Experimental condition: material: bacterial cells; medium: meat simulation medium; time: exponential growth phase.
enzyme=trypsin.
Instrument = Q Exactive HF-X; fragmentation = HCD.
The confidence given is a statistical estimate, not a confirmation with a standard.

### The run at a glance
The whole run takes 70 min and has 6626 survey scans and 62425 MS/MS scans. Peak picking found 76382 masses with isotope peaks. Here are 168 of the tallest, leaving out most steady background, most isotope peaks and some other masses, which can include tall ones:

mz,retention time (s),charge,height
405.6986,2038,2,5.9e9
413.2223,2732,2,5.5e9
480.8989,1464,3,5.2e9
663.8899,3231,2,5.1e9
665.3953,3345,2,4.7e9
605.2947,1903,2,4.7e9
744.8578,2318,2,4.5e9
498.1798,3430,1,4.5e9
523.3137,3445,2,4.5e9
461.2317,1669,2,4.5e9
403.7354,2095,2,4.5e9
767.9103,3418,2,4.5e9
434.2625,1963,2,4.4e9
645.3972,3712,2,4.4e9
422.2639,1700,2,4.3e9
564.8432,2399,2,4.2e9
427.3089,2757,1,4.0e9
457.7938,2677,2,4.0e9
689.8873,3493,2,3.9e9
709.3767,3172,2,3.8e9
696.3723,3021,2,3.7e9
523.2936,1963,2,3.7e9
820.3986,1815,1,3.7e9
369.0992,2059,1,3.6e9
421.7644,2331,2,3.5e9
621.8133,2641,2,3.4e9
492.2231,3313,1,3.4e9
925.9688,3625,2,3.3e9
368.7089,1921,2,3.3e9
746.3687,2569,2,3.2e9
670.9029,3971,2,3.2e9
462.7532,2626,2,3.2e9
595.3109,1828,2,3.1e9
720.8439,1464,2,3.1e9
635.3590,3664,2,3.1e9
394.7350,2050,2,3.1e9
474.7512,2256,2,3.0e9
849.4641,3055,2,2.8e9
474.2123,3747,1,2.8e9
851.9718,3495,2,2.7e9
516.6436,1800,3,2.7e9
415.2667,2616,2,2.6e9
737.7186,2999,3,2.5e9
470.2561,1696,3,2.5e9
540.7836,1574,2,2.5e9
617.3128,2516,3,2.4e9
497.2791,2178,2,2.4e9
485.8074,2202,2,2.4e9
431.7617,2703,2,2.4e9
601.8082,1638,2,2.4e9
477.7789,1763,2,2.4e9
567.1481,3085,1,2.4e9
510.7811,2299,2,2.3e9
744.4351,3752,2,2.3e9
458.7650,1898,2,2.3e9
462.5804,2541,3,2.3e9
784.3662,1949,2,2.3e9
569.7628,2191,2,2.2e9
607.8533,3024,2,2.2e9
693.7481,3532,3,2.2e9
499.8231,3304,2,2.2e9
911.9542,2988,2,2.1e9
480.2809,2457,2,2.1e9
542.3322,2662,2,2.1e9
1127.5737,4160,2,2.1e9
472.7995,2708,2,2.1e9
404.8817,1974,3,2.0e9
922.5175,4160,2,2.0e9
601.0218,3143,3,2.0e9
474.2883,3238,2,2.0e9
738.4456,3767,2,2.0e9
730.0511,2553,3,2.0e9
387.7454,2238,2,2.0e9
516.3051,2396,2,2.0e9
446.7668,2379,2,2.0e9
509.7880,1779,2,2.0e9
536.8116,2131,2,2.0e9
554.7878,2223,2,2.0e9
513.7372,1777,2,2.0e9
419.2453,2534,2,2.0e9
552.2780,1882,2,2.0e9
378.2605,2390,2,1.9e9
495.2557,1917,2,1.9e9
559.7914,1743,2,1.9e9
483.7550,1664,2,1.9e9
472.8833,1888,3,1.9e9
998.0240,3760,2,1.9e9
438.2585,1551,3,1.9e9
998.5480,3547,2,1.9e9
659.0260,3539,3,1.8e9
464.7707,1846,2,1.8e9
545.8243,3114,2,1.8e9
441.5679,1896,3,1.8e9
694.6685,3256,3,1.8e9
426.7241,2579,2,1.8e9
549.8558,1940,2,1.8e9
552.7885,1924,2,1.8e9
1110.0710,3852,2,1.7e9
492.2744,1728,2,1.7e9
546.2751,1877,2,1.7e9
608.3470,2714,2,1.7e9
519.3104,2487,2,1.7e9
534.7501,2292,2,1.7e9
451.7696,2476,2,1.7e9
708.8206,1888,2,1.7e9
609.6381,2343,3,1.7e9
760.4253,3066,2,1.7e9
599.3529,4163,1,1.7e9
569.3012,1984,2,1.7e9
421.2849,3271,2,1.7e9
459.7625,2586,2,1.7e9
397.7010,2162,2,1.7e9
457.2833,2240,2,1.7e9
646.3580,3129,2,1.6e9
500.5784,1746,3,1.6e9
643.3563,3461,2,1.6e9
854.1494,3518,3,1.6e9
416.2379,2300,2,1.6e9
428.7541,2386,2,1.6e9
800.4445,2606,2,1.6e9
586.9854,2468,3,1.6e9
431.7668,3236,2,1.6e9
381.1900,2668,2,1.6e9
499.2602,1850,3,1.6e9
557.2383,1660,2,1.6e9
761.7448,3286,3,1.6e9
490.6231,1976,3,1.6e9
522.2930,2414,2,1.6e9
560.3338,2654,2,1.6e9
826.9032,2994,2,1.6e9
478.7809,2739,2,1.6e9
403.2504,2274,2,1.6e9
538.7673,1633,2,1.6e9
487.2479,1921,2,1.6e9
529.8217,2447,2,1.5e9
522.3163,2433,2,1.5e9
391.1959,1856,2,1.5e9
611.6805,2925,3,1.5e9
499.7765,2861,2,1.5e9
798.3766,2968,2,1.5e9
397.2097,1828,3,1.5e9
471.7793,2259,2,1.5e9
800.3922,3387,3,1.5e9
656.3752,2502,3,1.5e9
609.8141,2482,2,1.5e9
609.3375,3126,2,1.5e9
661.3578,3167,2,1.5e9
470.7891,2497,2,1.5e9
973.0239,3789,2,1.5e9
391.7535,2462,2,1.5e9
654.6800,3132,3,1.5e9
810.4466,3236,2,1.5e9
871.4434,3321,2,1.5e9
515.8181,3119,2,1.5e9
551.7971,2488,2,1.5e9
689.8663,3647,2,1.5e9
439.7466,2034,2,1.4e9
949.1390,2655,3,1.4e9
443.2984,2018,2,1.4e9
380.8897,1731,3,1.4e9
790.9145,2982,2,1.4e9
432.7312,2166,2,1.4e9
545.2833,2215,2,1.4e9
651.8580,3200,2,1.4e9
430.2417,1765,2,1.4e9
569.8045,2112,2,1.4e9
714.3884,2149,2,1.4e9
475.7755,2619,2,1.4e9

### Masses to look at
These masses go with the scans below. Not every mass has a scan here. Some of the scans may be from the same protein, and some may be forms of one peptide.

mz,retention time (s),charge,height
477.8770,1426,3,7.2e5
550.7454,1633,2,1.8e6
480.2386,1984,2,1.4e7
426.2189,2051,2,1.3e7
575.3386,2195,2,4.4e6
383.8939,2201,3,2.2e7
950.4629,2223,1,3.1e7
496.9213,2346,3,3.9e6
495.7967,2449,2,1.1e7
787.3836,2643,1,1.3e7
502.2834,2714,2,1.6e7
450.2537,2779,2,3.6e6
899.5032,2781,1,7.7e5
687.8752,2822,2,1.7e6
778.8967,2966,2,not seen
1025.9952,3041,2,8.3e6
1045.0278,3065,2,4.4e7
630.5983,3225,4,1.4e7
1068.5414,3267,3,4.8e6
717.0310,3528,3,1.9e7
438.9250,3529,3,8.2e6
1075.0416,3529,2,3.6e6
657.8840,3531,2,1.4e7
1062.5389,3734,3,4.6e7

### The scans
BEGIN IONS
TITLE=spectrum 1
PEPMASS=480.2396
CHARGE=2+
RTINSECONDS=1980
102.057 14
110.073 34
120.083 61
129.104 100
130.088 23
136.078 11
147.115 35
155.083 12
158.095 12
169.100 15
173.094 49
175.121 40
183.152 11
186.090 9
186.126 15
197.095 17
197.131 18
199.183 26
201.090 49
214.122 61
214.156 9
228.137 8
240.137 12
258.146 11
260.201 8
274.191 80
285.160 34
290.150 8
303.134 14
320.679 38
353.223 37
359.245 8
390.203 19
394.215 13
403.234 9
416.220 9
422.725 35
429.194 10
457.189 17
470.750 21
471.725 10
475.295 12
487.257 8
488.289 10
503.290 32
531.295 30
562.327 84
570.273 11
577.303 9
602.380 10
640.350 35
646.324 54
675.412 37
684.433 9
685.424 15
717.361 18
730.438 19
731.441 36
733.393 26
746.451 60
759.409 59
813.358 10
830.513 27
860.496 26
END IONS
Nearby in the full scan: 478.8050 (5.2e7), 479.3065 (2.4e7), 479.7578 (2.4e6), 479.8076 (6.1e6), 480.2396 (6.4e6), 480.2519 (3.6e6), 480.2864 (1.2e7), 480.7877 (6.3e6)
Fragment assignments: 129.104: y1-H2O, 120.083: imm F, 320.679: y5++, 147.115: y1, 640.350: y5, 422.725: y7++, 110.073: imm H, 503.290: y4, 130.088: y1-NH3, 390.203: y3, 457.189: b4, 102.057: imm E, 394.215: y6++, 570.273: b5, 258.146: y2-H2O, 471.725: precursor-NH3++, 813.358: b7, 429.194: a4
Best match: DGFHLNEK
P(correct): 0.99
Runners-up: n/a
Likely co-fragmented peptide: VNAISSGAIK/2 at m/z 480.29, with 214.122: b2, 260.201: y2, 285.160: b3, 475.295: y5, 562.327: y6, 675.412: y7, 746.451: y8, 860.496: y9

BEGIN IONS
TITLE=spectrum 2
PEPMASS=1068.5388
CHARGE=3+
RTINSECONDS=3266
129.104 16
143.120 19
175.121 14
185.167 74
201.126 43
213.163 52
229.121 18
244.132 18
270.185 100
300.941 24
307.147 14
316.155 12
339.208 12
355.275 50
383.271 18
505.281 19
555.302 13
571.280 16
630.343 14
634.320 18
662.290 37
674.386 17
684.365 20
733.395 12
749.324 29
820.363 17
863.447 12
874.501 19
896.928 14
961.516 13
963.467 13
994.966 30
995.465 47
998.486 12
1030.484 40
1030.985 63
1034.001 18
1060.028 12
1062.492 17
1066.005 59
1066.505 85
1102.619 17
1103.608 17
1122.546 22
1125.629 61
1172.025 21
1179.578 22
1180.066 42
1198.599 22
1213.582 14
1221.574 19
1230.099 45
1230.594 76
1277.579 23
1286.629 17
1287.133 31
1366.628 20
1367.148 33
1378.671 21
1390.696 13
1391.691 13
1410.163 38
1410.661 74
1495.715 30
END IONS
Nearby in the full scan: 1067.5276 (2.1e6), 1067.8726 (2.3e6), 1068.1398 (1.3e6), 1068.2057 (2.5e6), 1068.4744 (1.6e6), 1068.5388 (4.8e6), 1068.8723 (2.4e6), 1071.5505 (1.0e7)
Fragment assignments: 270.185: b3, 1066.505: y19++ M+1, 1230.594: y22++, 1410.661: y25++, 185.167: a2, 1030.985: y18++ M+1, 1066.005: y19++, 213.163: b2, 355.275: a4, 995.465: y17++ M+1, 1180.066: y21++, 1030.484: y18++, 1367.148: y24++, 1287.133: y23++, 1495.715: y27++, 994.966: y17++, 1122.546: y20++, 1378.671: y25-CH4SO++, 1221.574: y22-H2O++, 505.281: y4, 1034.001: y19-CH4SO++, 634.320: y5, 383.271: b4, 630.343: b6, 175.121: y1, 961.516: y8, 998.486: y18-CH4SO++, 733.395: y6
Best match: VIGISC[Carbamidomethyl]ITN[Deamidated]LAAGM[Oxidation]QESLNHDEVVETTQR isolated at M+1
P(correct): 0.65
Runners-up: VIGISC[Carbamidomethyl]ITNLAAGM[Oxidation]QESLNHDEVVETTQR isolated at M+2 0.25

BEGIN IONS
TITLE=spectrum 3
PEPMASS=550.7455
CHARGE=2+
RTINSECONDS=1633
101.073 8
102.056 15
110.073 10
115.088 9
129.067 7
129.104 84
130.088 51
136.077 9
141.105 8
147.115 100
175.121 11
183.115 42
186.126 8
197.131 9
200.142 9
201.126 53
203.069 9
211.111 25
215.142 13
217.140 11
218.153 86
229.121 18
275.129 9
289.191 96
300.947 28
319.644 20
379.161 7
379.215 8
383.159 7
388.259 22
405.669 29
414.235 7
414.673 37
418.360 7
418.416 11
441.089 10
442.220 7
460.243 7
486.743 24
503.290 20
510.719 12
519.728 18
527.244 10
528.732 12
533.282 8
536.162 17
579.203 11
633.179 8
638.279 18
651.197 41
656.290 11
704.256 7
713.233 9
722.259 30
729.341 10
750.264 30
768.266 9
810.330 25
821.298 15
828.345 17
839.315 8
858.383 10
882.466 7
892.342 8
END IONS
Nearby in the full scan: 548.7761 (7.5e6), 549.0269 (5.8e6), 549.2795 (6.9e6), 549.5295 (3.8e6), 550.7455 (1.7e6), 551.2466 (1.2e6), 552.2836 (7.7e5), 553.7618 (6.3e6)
Fragment assignments: none
Best match: none found

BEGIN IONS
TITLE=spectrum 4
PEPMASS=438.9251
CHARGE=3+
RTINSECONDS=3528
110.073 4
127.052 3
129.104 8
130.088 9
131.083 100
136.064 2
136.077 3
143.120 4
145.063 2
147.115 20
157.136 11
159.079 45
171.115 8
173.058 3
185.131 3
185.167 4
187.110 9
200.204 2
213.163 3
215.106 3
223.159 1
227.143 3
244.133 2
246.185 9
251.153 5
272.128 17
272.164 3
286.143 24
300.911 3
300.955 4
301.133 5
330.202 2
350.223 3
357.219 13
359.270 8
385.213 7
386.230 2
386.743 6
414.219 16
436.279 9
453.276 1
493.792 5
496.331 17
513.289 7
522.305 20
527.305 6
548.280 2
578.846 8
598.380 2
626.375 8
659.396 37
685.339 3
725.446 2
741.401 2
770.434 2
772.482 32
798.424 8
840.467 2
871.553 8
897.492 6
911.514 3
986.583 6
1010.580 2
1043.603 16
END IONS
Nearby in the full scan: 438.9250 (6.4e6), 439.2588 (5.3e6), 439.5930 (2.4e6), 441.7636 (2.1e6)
Fragment assignments: 131.083: a2, 159.079: b2, 659.396: y5, 772.482: y6, 286.143: int LGD, 147.115: y1, 522.305: y9++, 496.331: y4, 272.128: int GDV, 414.219: int LYH, 1043.603: y9, 157.136: int AL-CO, 436.279: y7++, 187.110: int DV-CO, 130.088: y1-NH3, 246.185: y2, 359.270: y3, 129.104: y1-H2O, 171.115: int LG, 578.846: y10++, 871.553: y7, 385.213: int LGDV, 513.289: int VLYH, 527.305: int LYHL, 986.583: y8, 386.743: y6++, 251.153: int HL, 301.133: int YH, 493.792: y8++, 110.073: imm H, 143.120: int LG-CO, 185.167: int VL-CO, 185.131: int AL, 350.223: int HLV, 136.077: imm Y, 215.106: int DV, 173.058: int GD, 272.164: b3, 213.163: int VL, 145.063: int GD-CO, 330.202: y5++, 223.159: int HL-CO
Best match: SALGDVLYHLVK
P(correct): 0.99
Runners-up: n/a

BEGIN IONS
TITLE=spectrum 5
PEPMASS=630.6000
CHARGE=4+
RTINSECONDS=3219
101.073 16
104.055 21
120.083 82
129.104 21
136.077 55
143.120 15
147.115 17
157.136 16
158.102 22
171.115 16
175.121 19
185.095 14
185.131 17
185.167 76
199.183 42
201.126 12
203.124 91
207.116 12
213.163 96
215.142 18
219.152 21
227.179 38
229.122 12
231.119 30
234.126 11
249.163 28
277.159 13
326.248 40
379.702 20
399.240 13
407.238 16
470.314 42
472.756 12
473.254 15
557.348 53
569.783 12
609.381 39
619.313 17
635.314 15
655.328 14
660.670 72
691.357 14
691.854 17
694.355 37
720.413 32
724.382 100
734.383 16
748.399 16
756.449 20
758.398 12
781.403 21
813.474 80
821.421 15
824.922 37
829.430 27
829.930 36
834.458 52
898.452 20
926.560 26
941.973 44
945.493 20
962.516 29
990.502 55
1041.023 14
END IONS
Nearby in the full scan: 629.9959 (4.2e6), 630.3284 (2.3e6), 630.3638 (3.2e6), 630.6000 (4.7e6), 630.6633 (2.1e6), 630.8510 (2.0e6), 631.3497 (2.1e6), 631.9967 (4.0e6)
Fragment assignments: 724.382: y12++, 213.163: b2, 120.083: imm F, 185.167: a2, 660.670: y17+++, 990.502: y17++, 941.973: y16++, 326.248: b3, 694.355: y18+++, 824.922: y14++, 781.403: y13++, 898.452: y15++, 379.702: y6++, 175.121: y1, 619.313: y10++, 101.073: imm Q, 473.254: y4, 1041.023: y18++, 758.398: y6, 569.783: y9++
Best match: VLLITPSFSNPLVQHDERPNSR
P(correct): 0.99
Runners-up: n/a
Likely co-fragmented peptide: RLEPIFGIQNYSPVVR/3 at m/z 630.03, with 399.240: b3, 470.314: y4, 557.348: y5, 609.381: b5, 720.413: y6, 756.449: b6, 813.474: b7, 834.458: y7, 926.560: b8, 962.516: y8

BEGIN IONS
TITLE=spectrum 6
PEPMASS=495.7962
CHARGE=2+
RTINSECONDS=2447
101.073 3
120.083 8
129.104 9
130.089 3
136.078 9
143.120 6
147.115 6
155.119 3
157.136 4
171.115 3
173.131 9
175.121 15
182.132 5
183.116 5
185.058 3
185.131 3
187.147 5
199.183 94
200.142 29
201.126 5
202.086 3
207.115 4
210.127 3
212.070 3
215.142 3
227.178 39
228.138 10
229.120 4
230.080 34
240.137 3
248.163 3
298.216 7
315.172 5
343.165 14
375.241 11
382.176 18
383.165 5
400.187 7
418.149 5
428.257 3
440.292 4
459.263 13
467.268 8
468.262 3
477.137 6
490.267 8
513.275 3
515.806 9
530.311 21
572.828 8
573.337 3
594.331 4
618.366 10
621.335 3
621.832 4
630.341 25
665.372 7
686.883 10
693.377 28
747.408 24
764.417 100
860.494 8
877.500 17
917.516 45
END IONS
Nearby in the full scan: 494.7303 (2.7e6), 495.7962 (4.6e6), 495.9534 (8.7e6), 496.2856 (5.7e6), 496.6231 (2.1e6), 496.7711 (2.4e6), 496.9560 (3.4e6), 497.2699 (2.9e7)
Fragment assignments: 764.417: y7, 199.183: a2, 227.178: b2, 693.377: y6, 530.311: y5, 877.500: y8, 175.121: y1, 136.078: imm Y, 298.216: b3, 157.136: int LA-CO, 185.131: int LA
Best match: ILAYGNAIR
P(correct): 0.99
Runners-up: n/a
Likely co-fragmented peptide: IIDNIGIEKDTVR/3 at m/z 495.95, with 375.241: y3, 490.267: y4, 618.366: y5, 747.408: y6, 860.494: y7, 917.516: y8

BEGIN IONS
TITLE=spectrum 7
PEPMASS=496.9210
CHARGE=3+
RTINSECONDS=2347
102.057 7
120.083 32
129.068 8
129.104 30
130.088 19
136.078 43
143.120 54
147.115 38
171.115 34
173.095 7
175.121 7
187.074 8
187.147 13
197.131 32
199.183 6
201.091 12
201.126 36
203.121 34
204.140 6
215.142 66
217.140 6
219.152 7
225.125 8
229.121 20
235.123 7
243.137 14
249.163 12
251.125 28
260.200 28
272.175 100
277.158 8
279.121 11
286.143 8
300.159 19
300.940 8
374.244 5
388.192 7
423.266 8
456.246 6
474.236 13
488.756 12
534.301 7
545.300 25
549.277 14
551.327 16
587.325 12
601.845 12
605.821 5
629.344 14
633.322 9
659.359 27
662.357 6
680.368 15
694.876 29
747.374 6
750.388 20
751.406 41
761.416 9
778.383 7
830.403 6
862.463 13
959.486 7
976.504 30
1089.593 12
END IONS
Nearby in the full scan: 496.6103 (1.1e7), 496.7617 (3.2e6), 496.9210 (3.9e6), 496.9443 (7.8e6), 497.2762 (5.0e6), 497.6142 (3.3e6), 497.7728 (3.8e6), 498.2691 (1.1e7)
Fragment assignments: 147.115: y1, 120.083: imm F, 129.104: y1-H2O, 251.125: a2, 130.088: y1-NH3, 549.277: y11++, 279.121: b2, 102.057: imm E, 204.140: y2, 456.246: y9++, 605.821: y12++, 374.244: y4
Best match: FMIGEANQSHGLGK
P(correct): 0.90
Runners-up: n/a

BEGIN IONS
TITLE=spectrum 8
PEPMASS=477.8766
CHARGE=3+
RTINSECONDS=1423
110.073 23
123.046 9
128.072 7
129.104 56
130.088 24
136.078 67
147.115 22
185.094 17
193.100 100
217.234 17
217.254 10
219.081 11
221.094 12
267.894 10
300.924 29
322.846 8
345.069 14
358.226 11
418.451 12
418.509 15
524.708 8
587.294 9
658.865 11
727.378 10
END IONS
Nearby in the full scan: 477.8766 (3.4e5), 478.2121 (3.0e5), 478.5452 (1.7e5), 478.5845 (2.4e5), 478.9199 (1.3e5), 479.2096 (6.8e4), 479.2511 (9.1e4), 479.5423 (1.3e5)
Fragment assignments: none
Best match: unassigned

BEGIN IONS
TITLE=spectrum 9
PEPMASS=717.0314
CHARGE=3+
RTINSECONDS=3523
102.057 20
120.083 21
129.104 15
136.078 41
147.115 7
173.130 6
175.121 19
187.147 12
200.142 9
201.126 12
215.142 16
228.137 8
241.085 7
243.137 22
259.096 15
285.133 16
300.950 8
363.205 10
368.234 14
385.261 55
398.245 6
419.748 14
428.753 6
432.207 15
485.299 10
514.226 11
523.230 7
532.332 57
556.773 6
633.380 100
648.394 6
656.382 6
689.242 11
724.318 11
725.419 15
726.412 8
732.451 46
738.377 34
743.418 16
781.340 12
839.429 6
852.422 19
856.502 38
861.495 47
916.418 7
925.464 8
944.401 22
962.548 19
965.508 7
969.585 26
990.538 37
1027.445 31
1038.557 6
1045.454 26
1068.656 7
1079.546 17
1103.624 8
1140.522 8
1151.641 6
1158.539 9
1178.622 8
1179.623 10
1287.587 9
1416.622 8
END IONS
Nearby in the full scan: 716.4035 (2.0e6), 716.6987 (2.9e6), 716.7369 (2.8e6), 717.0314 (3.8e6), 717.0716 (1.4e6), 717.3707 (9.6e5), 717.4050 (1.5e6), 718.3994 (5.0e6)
Fragment assignments: 633.380: y5, 532.332: y4, 385.261: y3, 861.495: y7, 732.451: y6, 136.078: imm Y, 990.538: y8, 1027.445: b8-H2O, 1045.454: b8, 243.137: int LE, 944.401: b7, 120.083: imm F, 102.057: imm E, 175.121: y1, 215.142: int TL, 259.096: int EE, 432.207: b3, 368.234: y3-NH3, 187.147: int TL-CO, 781.340: b6, 201.126: int VT, 724.318: b5, 514.226: b8-H2O++, 1158.539: b9, 1287.587: b10, 1103.624: y9, 1140.522: b9-H2O, 1416.622: b11, 523.230: b8++, 241.085: int EE-H2O, 173.130: int VT-CO
Best match: FHFYEGYTLEEVTFPIR isolated at M+1
P(correct): 0.99
Runners-up: n/a

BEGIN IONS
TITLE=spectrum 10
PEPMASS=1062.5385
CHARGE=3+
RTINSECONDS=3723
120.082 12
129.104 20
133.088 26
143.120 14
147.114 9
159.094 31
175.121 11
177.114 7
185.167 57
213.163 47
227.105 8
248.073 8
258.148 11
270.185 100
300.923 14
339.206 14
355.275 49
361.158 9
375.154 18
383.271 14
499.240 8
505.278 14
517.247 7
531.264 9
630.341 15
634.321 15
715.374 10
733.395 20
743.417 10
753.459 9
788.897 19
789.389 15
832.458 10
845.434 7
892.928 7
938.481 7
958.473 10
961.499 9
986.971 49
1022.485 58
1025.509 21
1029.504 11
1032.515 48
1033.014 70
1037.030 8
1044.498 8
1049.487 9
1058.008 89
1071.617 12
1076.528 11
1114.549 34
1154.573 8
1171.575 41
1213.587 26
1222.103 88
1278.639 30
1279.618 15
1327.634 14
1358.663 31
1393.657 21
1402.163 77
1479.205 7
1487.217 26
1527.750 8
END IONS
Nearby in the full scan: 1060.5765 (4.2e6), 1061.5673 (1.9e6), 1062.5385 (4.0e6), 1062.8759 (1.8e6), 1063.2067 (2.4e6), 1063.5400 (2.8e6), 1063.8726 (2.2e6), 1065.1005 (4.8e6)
Fragment assignments: 270.185: b3, 1058.008: y19++, 1222.103: y22++, 1402.163: y25++, 1022.485: y18++, 185.167: a2, 986.971: y17++, 355.275: a4, 213.163: b2, 1171.575: y21++, 1114.549: y20++, 1358.663: y24++, 1278.639: y23++, 1213.587: y10, 1487.217: y27++, 1393.657: y25-NH3++, 733.395: y6, 634.321: y5, 630.341: b6, 1327.634: y11, 383.271: b4, 505.278: y4, 1071.617: b10, 1076.528: y9, 258.148: int GIS, 175.121: y1, 958.473: y16++, 743.417: b7, 715.374: y6-H2O, 832.458: y7, 961.499: y8, 1049.487: y19-NH3++, 361.158: int ISC[Carbamidomethyl], 1527.750: y13, 248.073: int SC[Carbamidomethyl], 892.928: y15++
Best match: VIGISC[Carbamidomethyl]ITNLAAGMQESLNHDEVVETTQR
P(correct): 0.99
Runners-up: n/a

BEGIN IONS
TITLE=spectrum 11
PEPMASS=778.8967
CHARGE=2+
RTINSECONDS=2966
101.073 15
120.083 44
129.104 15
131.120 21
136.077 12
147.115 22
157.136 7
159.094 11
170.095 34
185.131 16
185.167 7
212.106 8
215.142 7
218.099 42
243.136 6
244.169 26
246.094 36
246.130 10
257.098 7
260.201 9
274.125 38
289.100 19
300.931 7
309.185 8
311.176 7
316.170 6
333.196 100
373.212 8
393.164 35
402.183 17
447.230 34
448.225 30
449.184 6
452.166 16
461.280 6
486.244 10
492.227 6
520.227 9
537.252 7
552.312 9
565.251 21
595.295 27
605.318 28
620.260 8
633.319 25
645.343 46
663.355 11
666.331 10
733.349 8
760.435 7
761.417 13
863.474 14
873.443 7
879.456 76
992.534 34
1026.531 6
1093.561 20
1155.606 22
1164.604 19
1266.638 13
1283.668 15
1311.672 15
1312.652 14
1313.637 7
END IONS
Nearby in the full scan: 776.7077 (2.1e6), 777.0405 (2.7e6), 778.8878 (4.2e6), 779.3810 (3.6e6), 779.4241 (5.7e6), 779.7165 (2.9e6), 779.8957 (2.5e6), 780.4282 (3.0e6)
Fragment assignments: 879.456: y7, 274.125: b2, 992.534: y8, 1155.606: y9, 147.115: y1, 565.251: b4, 402.183: b3, 452.166: int C[Carbamidomethyl]QY, 129.104: y1-H2O, 1283.668: y10, 101.073: imm Q, 1266.638: y10-NH3, 136.077: imm Y, 246.130: a2, 260.201: y2, 552.312: y4, 733.349: int PTEYEL, 620.260: int PTEYE, 537.252: a4
Best match: IC[Carbamidomethyl]QYLPTEYELK
P(correct): 0.99
Runners-up: n/a

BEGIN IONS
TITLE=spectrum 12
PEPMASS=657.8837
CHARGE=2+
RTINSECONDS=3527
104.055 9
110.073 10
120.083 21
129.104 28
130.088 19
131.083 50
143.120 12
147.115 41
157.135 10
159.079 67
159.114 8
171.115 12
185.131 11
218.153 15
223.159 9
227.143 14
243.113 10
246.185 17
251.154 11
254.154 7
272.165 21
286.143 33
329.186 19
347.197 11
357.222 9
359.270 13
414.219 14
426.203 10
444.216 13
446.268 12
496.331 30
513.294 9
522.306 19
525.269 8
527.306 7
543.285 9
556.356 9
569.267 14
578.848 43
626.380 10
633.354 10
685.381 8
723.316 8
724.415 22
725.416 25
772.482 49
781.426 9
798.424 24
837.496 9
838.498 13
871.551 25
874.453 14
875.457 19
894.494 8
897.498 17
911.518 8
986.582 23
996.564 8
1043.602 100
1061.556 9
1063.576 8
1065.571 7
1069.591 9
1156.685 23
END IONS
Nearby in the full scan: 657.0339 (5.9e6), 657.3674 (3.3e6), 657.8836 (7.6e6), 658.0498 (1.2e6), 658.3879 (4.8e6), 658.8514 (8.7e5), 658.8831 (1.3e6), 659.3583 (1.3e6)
Same neutral mass as scan 4, in a different charge state and at about the same time. The peaks in common include that scan's y3, y4, y6, y7, y8, y9, y9++ and y10++.
Fragment assignments: 1043.602: y9, 159.079: b2, 131.083: a2, 772.482: y6, 578.848: y10++, 147.115: y1, 286.143: int LGD, 496.331: y4, 129.104: y1-H2O, 871.551: y7, 1156.685: y10, 986.582: y8, 272.165: b3, 130.088: y1-NH3, 522.306: y9++, 329.186: b4, 246.185: y2, 414.219: int LYH, 359.270: y3, 444.216: b5, 143.120: int LG-CO, 171.115: int LG, 251.154: int HL, 185.131: int AL, 426.203: b5-H2O, 110.073: imm H, 157.135: int AL-CO, 223.159: int HL-CO, 543.285: b6, 1069.591: b10, 525.269: b6-H2O, 527.306: int LYHL, 254.154: b3-H2O
Best match: SALGDVLYHLVK
P(correct): 0.99
Runners-up: n/a

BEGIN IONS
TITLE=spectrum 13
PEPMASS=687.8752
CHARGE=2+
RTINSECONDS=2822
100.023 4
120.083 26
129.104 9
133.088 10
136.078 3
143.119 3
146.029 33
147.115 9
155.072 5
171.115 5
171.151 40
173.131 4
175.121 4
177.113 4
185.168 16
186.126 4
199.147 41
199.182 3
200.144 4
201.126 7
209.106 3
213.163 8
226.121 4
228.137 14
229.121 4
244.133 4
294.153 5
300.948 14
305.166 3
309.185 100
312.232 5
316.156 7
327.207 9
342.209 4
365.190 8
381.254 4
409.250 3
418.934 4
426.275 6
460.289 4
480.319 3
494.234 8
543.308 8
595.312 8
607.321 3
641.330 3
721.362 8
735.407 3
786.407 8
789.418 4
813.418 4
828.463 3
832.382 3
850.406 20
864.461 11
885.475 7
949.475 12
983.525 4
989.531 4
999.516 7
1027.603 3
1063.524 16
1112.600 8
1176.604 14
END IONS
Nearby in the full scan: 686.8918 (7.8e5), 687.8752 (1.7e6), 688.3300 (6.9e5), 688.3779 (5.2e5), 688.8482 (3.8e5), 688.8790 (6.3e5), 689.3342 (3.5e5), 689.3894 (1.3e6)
Fragment assignments: 199.147: b2, 171.151: a2, 850.406: y7, 1063.524: y9, 1176.604: y10, 949.475: y8, 147.115: y1, 327.207: int VLN, 129.104: y1-H2O, 365.190: y3, 721.362: y6, 786.407: y7-CH4SO, 494.234: y4, 885.475: y8-CH4SO, 426.275: b4, 312.232: b3, 294.153: y2, 607.321: y5, 409.250: b4-NH3
Best match: VVLNVENLEAM[Oxidation]K
P(correct): 0.99
Runners-up: n/a

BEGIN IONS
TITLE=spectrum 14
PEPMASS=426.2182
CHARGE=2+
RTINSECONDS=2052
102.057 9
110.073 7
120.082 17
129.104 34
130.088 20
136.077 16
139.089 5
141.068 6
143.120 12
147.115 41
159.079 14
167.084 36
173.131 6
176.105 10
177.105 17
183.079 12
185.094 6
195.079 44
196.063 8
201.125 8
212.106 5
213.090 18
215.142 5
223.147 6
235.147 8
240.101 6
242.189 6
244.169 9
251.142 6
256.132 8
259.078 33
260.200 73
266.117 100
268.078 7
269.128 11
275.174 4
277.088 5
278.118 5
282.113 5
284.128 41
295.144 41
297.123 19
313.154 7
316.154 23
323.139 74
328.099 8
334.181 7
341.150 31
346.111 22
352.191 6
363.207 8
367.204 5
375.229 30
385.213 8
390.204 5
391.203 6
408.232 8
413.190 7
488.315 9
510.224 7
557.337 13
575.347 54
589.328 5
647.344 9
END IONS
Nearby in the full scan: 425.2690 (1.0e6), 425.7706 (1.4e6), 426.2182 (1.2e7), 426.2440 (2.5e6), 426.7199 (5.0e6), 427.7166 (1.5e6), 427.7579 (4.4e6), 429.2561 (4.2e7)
Fragment assignments: 260.200: y2, 575.347: y5, 147.115: y1, 129.104: y1-H2O, 259.078: b2-H2O, 375.229: y3, 316.154: int SLD, 346.111: b3-H2O, 130.088: y1-NH3, 213.090: b2-CH4SO, 557.337: y5-H2O, 102.057: a1, 488.315: y4, 242.189: y2-H2O, 277.088: b2
Best match: EM[Oxidation]SLDLK
P(correct): 0.95
Runners-up: n/a

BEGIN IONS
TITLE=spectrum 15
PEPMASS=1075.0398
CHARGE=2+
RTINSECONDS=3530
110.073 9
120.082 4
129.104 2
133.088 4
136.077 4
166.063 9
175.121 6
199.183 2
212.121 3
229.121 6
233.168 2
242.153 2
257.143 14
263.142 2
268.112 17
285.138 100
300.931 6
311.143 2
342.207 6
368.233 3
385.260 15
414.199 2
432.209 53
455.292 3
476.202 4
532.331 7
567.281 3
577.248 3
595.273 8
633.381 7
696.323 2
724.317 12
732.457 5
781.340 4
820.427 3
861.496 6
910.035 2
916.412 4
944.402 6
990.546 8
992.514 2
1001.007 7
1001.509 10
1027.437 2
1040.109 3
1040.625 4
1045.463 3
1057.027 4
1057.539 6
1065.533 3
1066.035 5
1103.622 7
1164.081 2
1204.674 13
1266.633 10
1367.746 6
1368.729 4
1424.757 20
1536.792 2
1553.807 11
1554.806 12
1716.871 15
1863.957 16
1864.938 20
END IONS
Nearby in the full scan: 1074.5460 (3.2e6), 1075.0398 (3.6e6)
Fragment assignments: 285.138: b2, 432.209: b3, 1424.757: y12, 1863.957: y15, 1716.871: y14, 385.260: y3, 257.143: a2, 1204.674: y10, 1554.806: y13 M+1, 724.317: b5, 1553.807: y13, 1001.509: y16++ M+1, 110.073: imm H, 595.273: b4, 990.546: y8, 1103.622: y9, 1001.007: y16++, 633.381: y5, 532.331: y4, 861.496: y7, 944.402: b7, 175.121: y1, 229.121: int EV, 1367.746: y11, 1066.035: precursor-NH3++, 732.457: y6, 120.082: imm F, 136.077: imm Y, 916.412: a7, 781.340: b6, 567.281: a4, 1065.533: precursor-H2O++, 368.233: y3-NH3, 1045.463: b8, 577.248: int HFYE, 696.323: a5, 414.199: b3-H2O, 1027.437: b8-H2O, 311.143: int FY, 1536.792: y13-NH3
Best match: FHFYEGYTLEEVTFPIR isolated at M+1
P(correct): 0.99
Runners-up: n/a

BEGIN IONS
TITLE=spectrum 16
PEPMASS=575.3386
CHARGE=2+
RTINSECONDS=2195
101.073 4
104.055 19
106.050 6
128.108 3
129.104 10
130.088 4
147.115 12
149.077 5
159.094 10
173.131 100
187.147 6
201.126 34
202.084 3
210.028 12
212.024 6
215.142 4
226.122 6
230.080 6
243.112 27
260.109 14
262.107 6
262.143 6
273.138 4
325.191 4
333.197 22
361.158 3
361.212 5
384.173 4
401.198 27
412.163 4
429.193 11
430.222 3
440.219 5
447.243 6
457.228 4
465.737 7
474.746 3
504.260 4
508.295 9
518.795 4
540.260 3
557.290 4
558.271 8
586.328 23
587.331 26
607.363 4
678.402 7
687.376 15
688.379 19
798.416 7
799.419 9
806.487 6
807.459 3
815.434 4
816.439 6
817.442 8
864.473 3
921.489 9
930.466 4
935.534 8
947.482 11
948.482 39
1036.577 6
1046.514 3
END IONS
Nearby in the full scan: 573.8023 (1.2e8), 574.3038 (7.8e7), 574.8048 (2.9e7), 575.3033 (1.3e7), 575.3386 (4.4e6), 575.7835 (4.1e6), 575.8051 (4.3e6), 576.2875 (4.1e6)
Fragment assignments: 147.115: y1, 129.104: y1-H2O, 935.534: y8, 806.487: y7, 1036.577: y9, 187.147: a2, 130.088: y1-NH3, 215.142: b2, 518.795: y9++
Best match: ITEAAEFIKK
P(correct): 0.90
Runners-up: n/a
Likely co-fragmented peptide: SIMQTPQVDK/2 at m/z 573.80, with 201.126: b2, 262.143: y2, 361.212: y3, 586.328: y5, 687.376: y6, 815.434: y7

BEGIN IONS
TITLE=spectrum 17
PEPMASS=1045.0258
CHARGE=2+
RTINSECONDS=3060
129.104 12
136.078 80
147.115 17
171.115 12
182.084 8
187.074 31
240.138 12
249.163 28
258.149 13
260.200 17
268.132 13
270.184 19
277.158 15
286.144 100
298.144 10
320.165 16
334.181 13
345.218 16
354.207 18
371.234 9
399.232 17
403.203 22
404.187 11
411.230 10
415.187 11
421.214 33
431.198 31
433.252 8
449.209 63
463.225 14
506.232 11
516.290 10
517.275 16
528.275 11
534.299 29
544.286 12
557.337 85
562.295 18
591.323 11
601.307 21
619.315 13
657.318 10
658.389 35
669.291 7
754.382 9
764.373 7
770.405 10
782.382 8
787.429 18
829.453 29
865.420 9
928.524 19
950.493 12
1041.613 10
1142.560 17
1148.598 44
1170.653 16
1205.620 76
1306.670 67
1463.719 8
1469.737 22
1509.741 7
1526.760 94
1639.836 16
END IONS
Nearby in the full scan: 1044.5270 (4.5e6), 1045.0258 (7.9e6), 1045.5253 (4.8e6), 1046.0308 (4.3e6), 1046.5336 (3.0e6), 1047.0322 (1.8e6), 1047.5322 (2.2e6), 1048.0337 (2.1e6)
Fragment assignments: 286.144: b3, 1526.760: y14, 557.337: y5, 136.078: imm Y, 1205.620: y11, 1306.670: y12, 449.209: b4, 1148.598: y10, 658.389: y6, 421.214: a4, 431.198: b4-H2O, 187.074: b2, 534.299: a5, 249.163: int YI-CO, 1469.737: y13, 601.307: b6-H2O, 562.295: b5, 787.429: y7, 260.200: y2, 147.115: y1, 1639.836: y15, 517.275: y9-H2O++, 320.165: int GVY, 277.158: int YI, 268.132: b3-H2O, 334.181: int YIG, 619.315: b6, 258.149: a3, 544.286: b5-H2O, 171.115: int IG, 129.104: y1-H2O, 950.493: y8, 591.323: a6, 298.144: int PAE, 770.405: y7-NH3, 411.230: int PAEI, 371.234: y3-H2O, 754.382: a7, 865.420: b8-H2O, 433.252: int GVYI, 782.382: b7, 764.373: b7-H2O, 1509.741: y14-NH3
Best match: EGVYIGYTGPTYETPAEIK isolated at M+1
P(correct): 0.99
Runners-up: n/a

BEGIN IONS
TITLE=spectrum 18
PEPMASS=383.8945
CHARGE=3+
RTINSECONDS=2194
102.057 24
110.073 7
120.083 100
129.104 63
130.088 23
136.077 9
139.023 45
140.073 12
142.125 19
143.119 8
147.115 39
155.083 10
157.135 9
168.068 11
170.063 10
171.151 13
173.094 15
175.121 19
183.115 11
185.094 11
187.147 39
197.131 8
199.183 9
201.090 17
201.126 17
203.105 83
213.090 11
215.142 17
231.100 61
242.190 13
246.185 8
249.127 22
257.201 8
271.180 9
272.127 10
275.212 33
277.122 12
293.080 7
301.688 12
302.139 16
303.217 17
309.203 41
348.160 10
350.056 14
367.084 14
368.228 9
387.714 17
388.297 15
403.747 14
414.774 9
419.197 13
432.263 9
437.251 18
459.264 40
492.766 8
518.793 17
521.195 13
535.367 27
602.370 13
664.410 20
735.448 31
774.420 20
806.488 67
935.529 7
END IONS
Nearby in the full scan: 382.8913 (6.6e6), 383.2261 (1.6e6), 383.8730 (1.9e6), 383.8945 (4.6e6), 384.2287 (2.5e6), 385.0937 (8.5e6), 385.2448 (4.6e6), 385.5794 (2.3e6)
Same neutral mass as scan 16, at another charge and at about the same time. Recurring here: that scan's b2, y1, y7, y8 and y9++.
Fragment assignments: 120.083: imm F, 806.488: y7, 129.104: y1-H2O, 459.264: y8-H2O++, 147.115: y1, 187.147: a2, 275.212: y2, 735.448: y6, 535.367: y4, 102.057: imm E, 130.088: y1-NH3, 664.410: y5, 518.793: y9++, 215.142: b2, 302.139: int TEA, 388.297: y3, 403.747: y7++, 419.197: int AAEF, 348.160: int AEF, 272.127: int EAA, 368.228: y6++, 257.201: y2-H2O, 197.131: b2-H2O, 935.529: y8
Best match: ITEAAEFIKK
P(correct): 0.99
Runners-up: n/a

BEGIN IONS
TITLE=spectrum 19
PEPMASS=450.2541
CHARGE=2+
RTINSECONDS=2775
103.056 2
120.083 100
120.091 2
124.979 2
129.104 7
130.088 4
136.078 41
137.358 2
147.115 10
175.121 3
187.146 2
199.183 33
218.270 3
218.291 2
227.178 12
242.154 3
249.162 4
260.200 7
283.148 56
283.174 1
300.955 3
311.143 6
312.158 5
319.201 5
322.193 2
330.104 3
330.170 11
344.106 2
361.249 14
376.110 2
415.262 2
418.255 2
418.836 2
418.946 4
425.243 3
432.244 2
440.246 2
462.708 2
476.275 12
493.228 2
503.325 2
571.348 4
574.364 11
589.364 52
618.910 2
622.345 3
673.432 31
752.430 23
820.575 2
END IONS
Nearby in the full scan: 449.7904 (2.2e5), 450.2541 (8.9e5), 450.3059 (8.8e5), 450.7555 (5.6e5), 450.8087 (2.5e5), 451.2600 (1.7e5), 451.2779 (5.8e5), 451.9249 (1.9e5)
Fragment assignments: 120.083: imm F, 283.148: a2, 589.364: y5, 136.078: imm Y, 752.430: y6, 361.249: y3, 476.275: y4, 330.170: int IDT, 147.115: y1, 129.104: y1-H2O, 260.200: y2, 311.143: b2, 312.158: int IDT-H2O, 571.348: y5-H2O, 130.088: y1-NH3
Best match: FYIDTLK
P(correct): 0.99
Runners-up: n/a

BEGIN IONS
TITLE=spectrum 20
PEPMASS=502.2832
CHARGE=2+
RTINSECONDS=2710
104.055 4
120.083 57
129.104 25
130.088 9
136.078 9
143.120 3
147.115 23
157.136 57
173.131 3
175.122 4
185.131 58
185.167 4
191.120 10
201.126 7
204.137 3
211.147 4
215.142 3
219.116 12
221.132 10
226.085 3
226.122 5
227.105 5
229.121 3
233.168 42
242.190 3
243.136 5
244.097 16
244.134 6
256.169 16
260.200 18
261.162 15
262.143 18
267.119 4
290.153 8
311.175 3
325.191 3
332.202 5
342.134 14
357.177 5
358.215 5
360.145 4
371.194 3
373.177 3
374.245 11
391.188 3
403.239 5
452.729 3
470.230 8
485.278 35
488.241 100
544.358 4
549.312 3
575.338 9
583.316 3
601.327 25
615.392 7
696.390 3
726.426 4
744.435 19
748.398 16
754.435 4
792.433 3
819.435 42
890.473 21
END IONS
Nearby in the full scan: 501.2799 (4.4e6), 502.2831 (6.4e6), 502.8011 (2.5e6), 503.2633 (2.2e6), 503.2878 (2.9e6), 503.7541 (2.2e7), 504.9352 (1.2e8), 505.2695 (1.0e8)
Fragment assignments: 488.241: y4, 185.131: b2, 120.083: imm F, 157.136: a2, 233.168: int FL-CO, 819.435: y7, 129.104: y1-H2O, 601.327: y5, 147.115: y1, 890.473: y8, 262.143: y2, 748.398: y6, 256.169: b3, 261.162: int FL, 342.134: int PED, 219.116: int AF, 191.120: int AF-CO, 130.088: y1-NH3, 290.153: int AAF, 470.230: y4-H2O, 244.134: y2-H2O, 227.105: int PE, 403.239: b4, 358.215: int FLP, 332.202: int AFL, 211.147: int LP, 373.177: y3-H2O, 583.316: y5-H2O, 391.188: y3
Best match: LAAFLPEDK
P(correct): 0.99
Runners-up: n/a

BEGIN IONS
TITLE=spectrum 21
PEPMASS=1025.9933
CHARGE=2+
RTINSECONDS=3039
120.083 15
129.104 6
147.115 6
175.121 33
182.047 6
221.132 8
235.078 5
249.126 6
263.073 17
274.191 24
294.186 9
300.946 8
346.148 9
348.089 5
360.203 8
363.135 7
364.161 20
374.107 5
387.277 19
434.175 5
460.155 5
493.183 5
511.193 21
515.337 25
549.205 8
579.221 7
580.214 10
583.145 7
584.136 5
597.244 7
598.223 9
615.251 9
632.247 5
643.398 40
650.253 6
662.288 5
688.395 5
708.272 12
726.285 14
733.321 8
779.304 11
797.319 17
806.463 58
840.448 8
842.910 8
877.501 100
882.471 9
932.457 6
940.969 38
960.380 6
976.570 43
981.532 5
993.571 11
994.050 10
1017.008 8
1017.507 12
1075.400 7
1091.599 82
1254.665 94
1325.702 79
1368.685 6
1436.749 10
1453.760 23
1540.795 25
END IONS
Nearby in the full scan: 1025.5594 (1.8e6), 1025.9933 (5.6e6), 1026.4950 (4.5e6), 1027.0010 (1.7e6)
Fragment assignments: 877.501: y7, 1254.665: y10, 1091.599: y9, 1325.702: y11, 806.463: y6, 976.570: y8, 643.398: y5, 175.121: y1, 515.337: y4, 1540.795: y13, 274.191: y2, 1453.760: y12, 511.193: b4, 387.277: y3, 797.319: b7, 263.073: int DM[Oxidation], 120.083: imm F, 726.285: b6, 708.272: b6-H2O, 580.214: b5-H2O, 598.223: b5, 346.148: b3-H2O, 221.132: a2, 733.321: b7-CH4SO, 363.135: int M[Oxidation]SQ, 960.380: b8, 249.126: b2, 662.288: b6-CH4SO, 493.183: b4-H2O, 434.175: int M[Oxidation]SQA, 235.078: int M[Oxidation]S
Best match: FTDM[Oxidation]SQAYDVAYQQIVR
P(correct): 0.99
Runners-up: n/a

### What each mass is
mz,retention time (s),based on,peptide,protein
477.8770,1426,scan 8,unknown,-
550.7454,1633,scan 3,unknown,-
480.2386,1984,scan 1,DGFHLNEK,GDSL-type esterase/lipase family protein (A0AAW9JQN1)
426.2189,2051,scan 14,EM[Oxidation]SLDLK,Purine nucleoside phosphorylase (A0AAW9K6X1)
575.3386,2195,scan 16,ITEAAEFIKK,Purine nucleoside phosphorylase (A0AAW9K6X1)
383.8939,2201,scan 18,ITEAAEFIKK,Purine nucleoside phosphorylase (A0AAW9K6X1)
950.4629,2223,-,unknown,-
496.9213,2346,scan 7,FMIGEANQSHGLGK,GNAT family N-acetyltransferase (A0AAW9JRJ6)
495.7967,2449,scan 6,ILAYGNAIR,GDSL-type esterase/lipase family protein (A0AAW9JQN1)
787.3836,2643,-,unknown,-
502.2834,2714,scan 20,LAAFLPEDK,GDSL-type esterase/lipase family protein (A0AAW9JQN1)
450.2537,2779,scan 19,FYIDTLK,VOC family protein (A0AAW9K0J5)
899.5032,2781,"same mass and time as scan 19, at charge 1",FYIDTLK,VOC family protein (A0AAW9K0J5)
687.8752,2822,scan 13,VVLNVENLEAM[Oxidation]K,VOC family protein (A0AAW9K0J5)
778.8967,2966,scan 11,IC[Carbamidomethyl]QYLPTEYELK,GNAT family N-acetyltransferase (A0AAW9JRJ6)
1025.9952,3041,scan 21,FTDM[Oxidation]SQAYDVAYQQIVR,Purine nucleoside phosphorylase (A0AAW9K6X1)
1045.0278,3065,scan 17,EGVYIGYTGPTYETPAEIK isolated at M+1,Purine nucleoside phosphorylase (A0AAW9K6X1)
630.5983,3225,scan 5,VLLITPSFSNPLVQHDERPNSR,GDSL-type esterase/lipase family protein (A0AAW9JQN1)
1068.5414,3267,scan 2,VIGISC[Carbamidomethyl]ITN[Deamidated]LAAGM[Oxidation]QESLNHDEVVETTQR isolated at M+1 (uncertain),Purine nucleoside phosphorylase (A0AAW9K6X1)
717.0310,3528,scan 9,FHFYEGYTLEEVTFPIR isolated at M+1,Purine nucleoside phosphorylase (A0AAW9K6X1)
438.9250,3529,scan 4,SALGDVLYHLVK,VOC family protein (A0AAW9K0J5)
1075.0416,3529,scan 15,FHFYEGYTLEEVTFPIR isolated at M+1,Purine nucleoside phosphorylase (A0AAW9K6X1)
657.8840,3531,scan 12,SALGDVLYHLVK,VOC family protein (A0AAW9K0J5)
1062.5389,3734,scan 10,VIGISC[Carbamidomethyl]ITNLAAGMQESLNHDEVVETTQR,Purine nucleoside phosphorylase (A0AAW9K6X1)

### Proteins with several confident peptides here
- Scans 1, 5, 6 and 20: 4 peptides of GDSL-type esterase/lipase family protein (RAK27_09935, A0AAW9JQN1). These scans cover residues 29-37, 103-133 and 163-170 of its 185 residues.
- Scans 2, 9, 10, 14, 15, 16, 17, 18 and 21: 6 peptides of Purine nucleoside phosphorylase (RAK27_17435, A0AAW9K6X1). These scans cover residues 9-18, 84-100, 155-171, 176-201 and 229-257 of its 273 residues.
- Scans 4, 12, 13 and 19: 3 peptides of VOC family protein (RAK27_01365, A0AAW9K0J5). These scans cover residues 13-24, 84-95 and 186-192 of its 286 residues.
- Scans 7 and 11: 2 peptides of GNAT family N-acetyltransferase (RAK27_05695, A0AAW9JRJ6). These scans cover residues 78-91 and 97-108 of its 150 residues.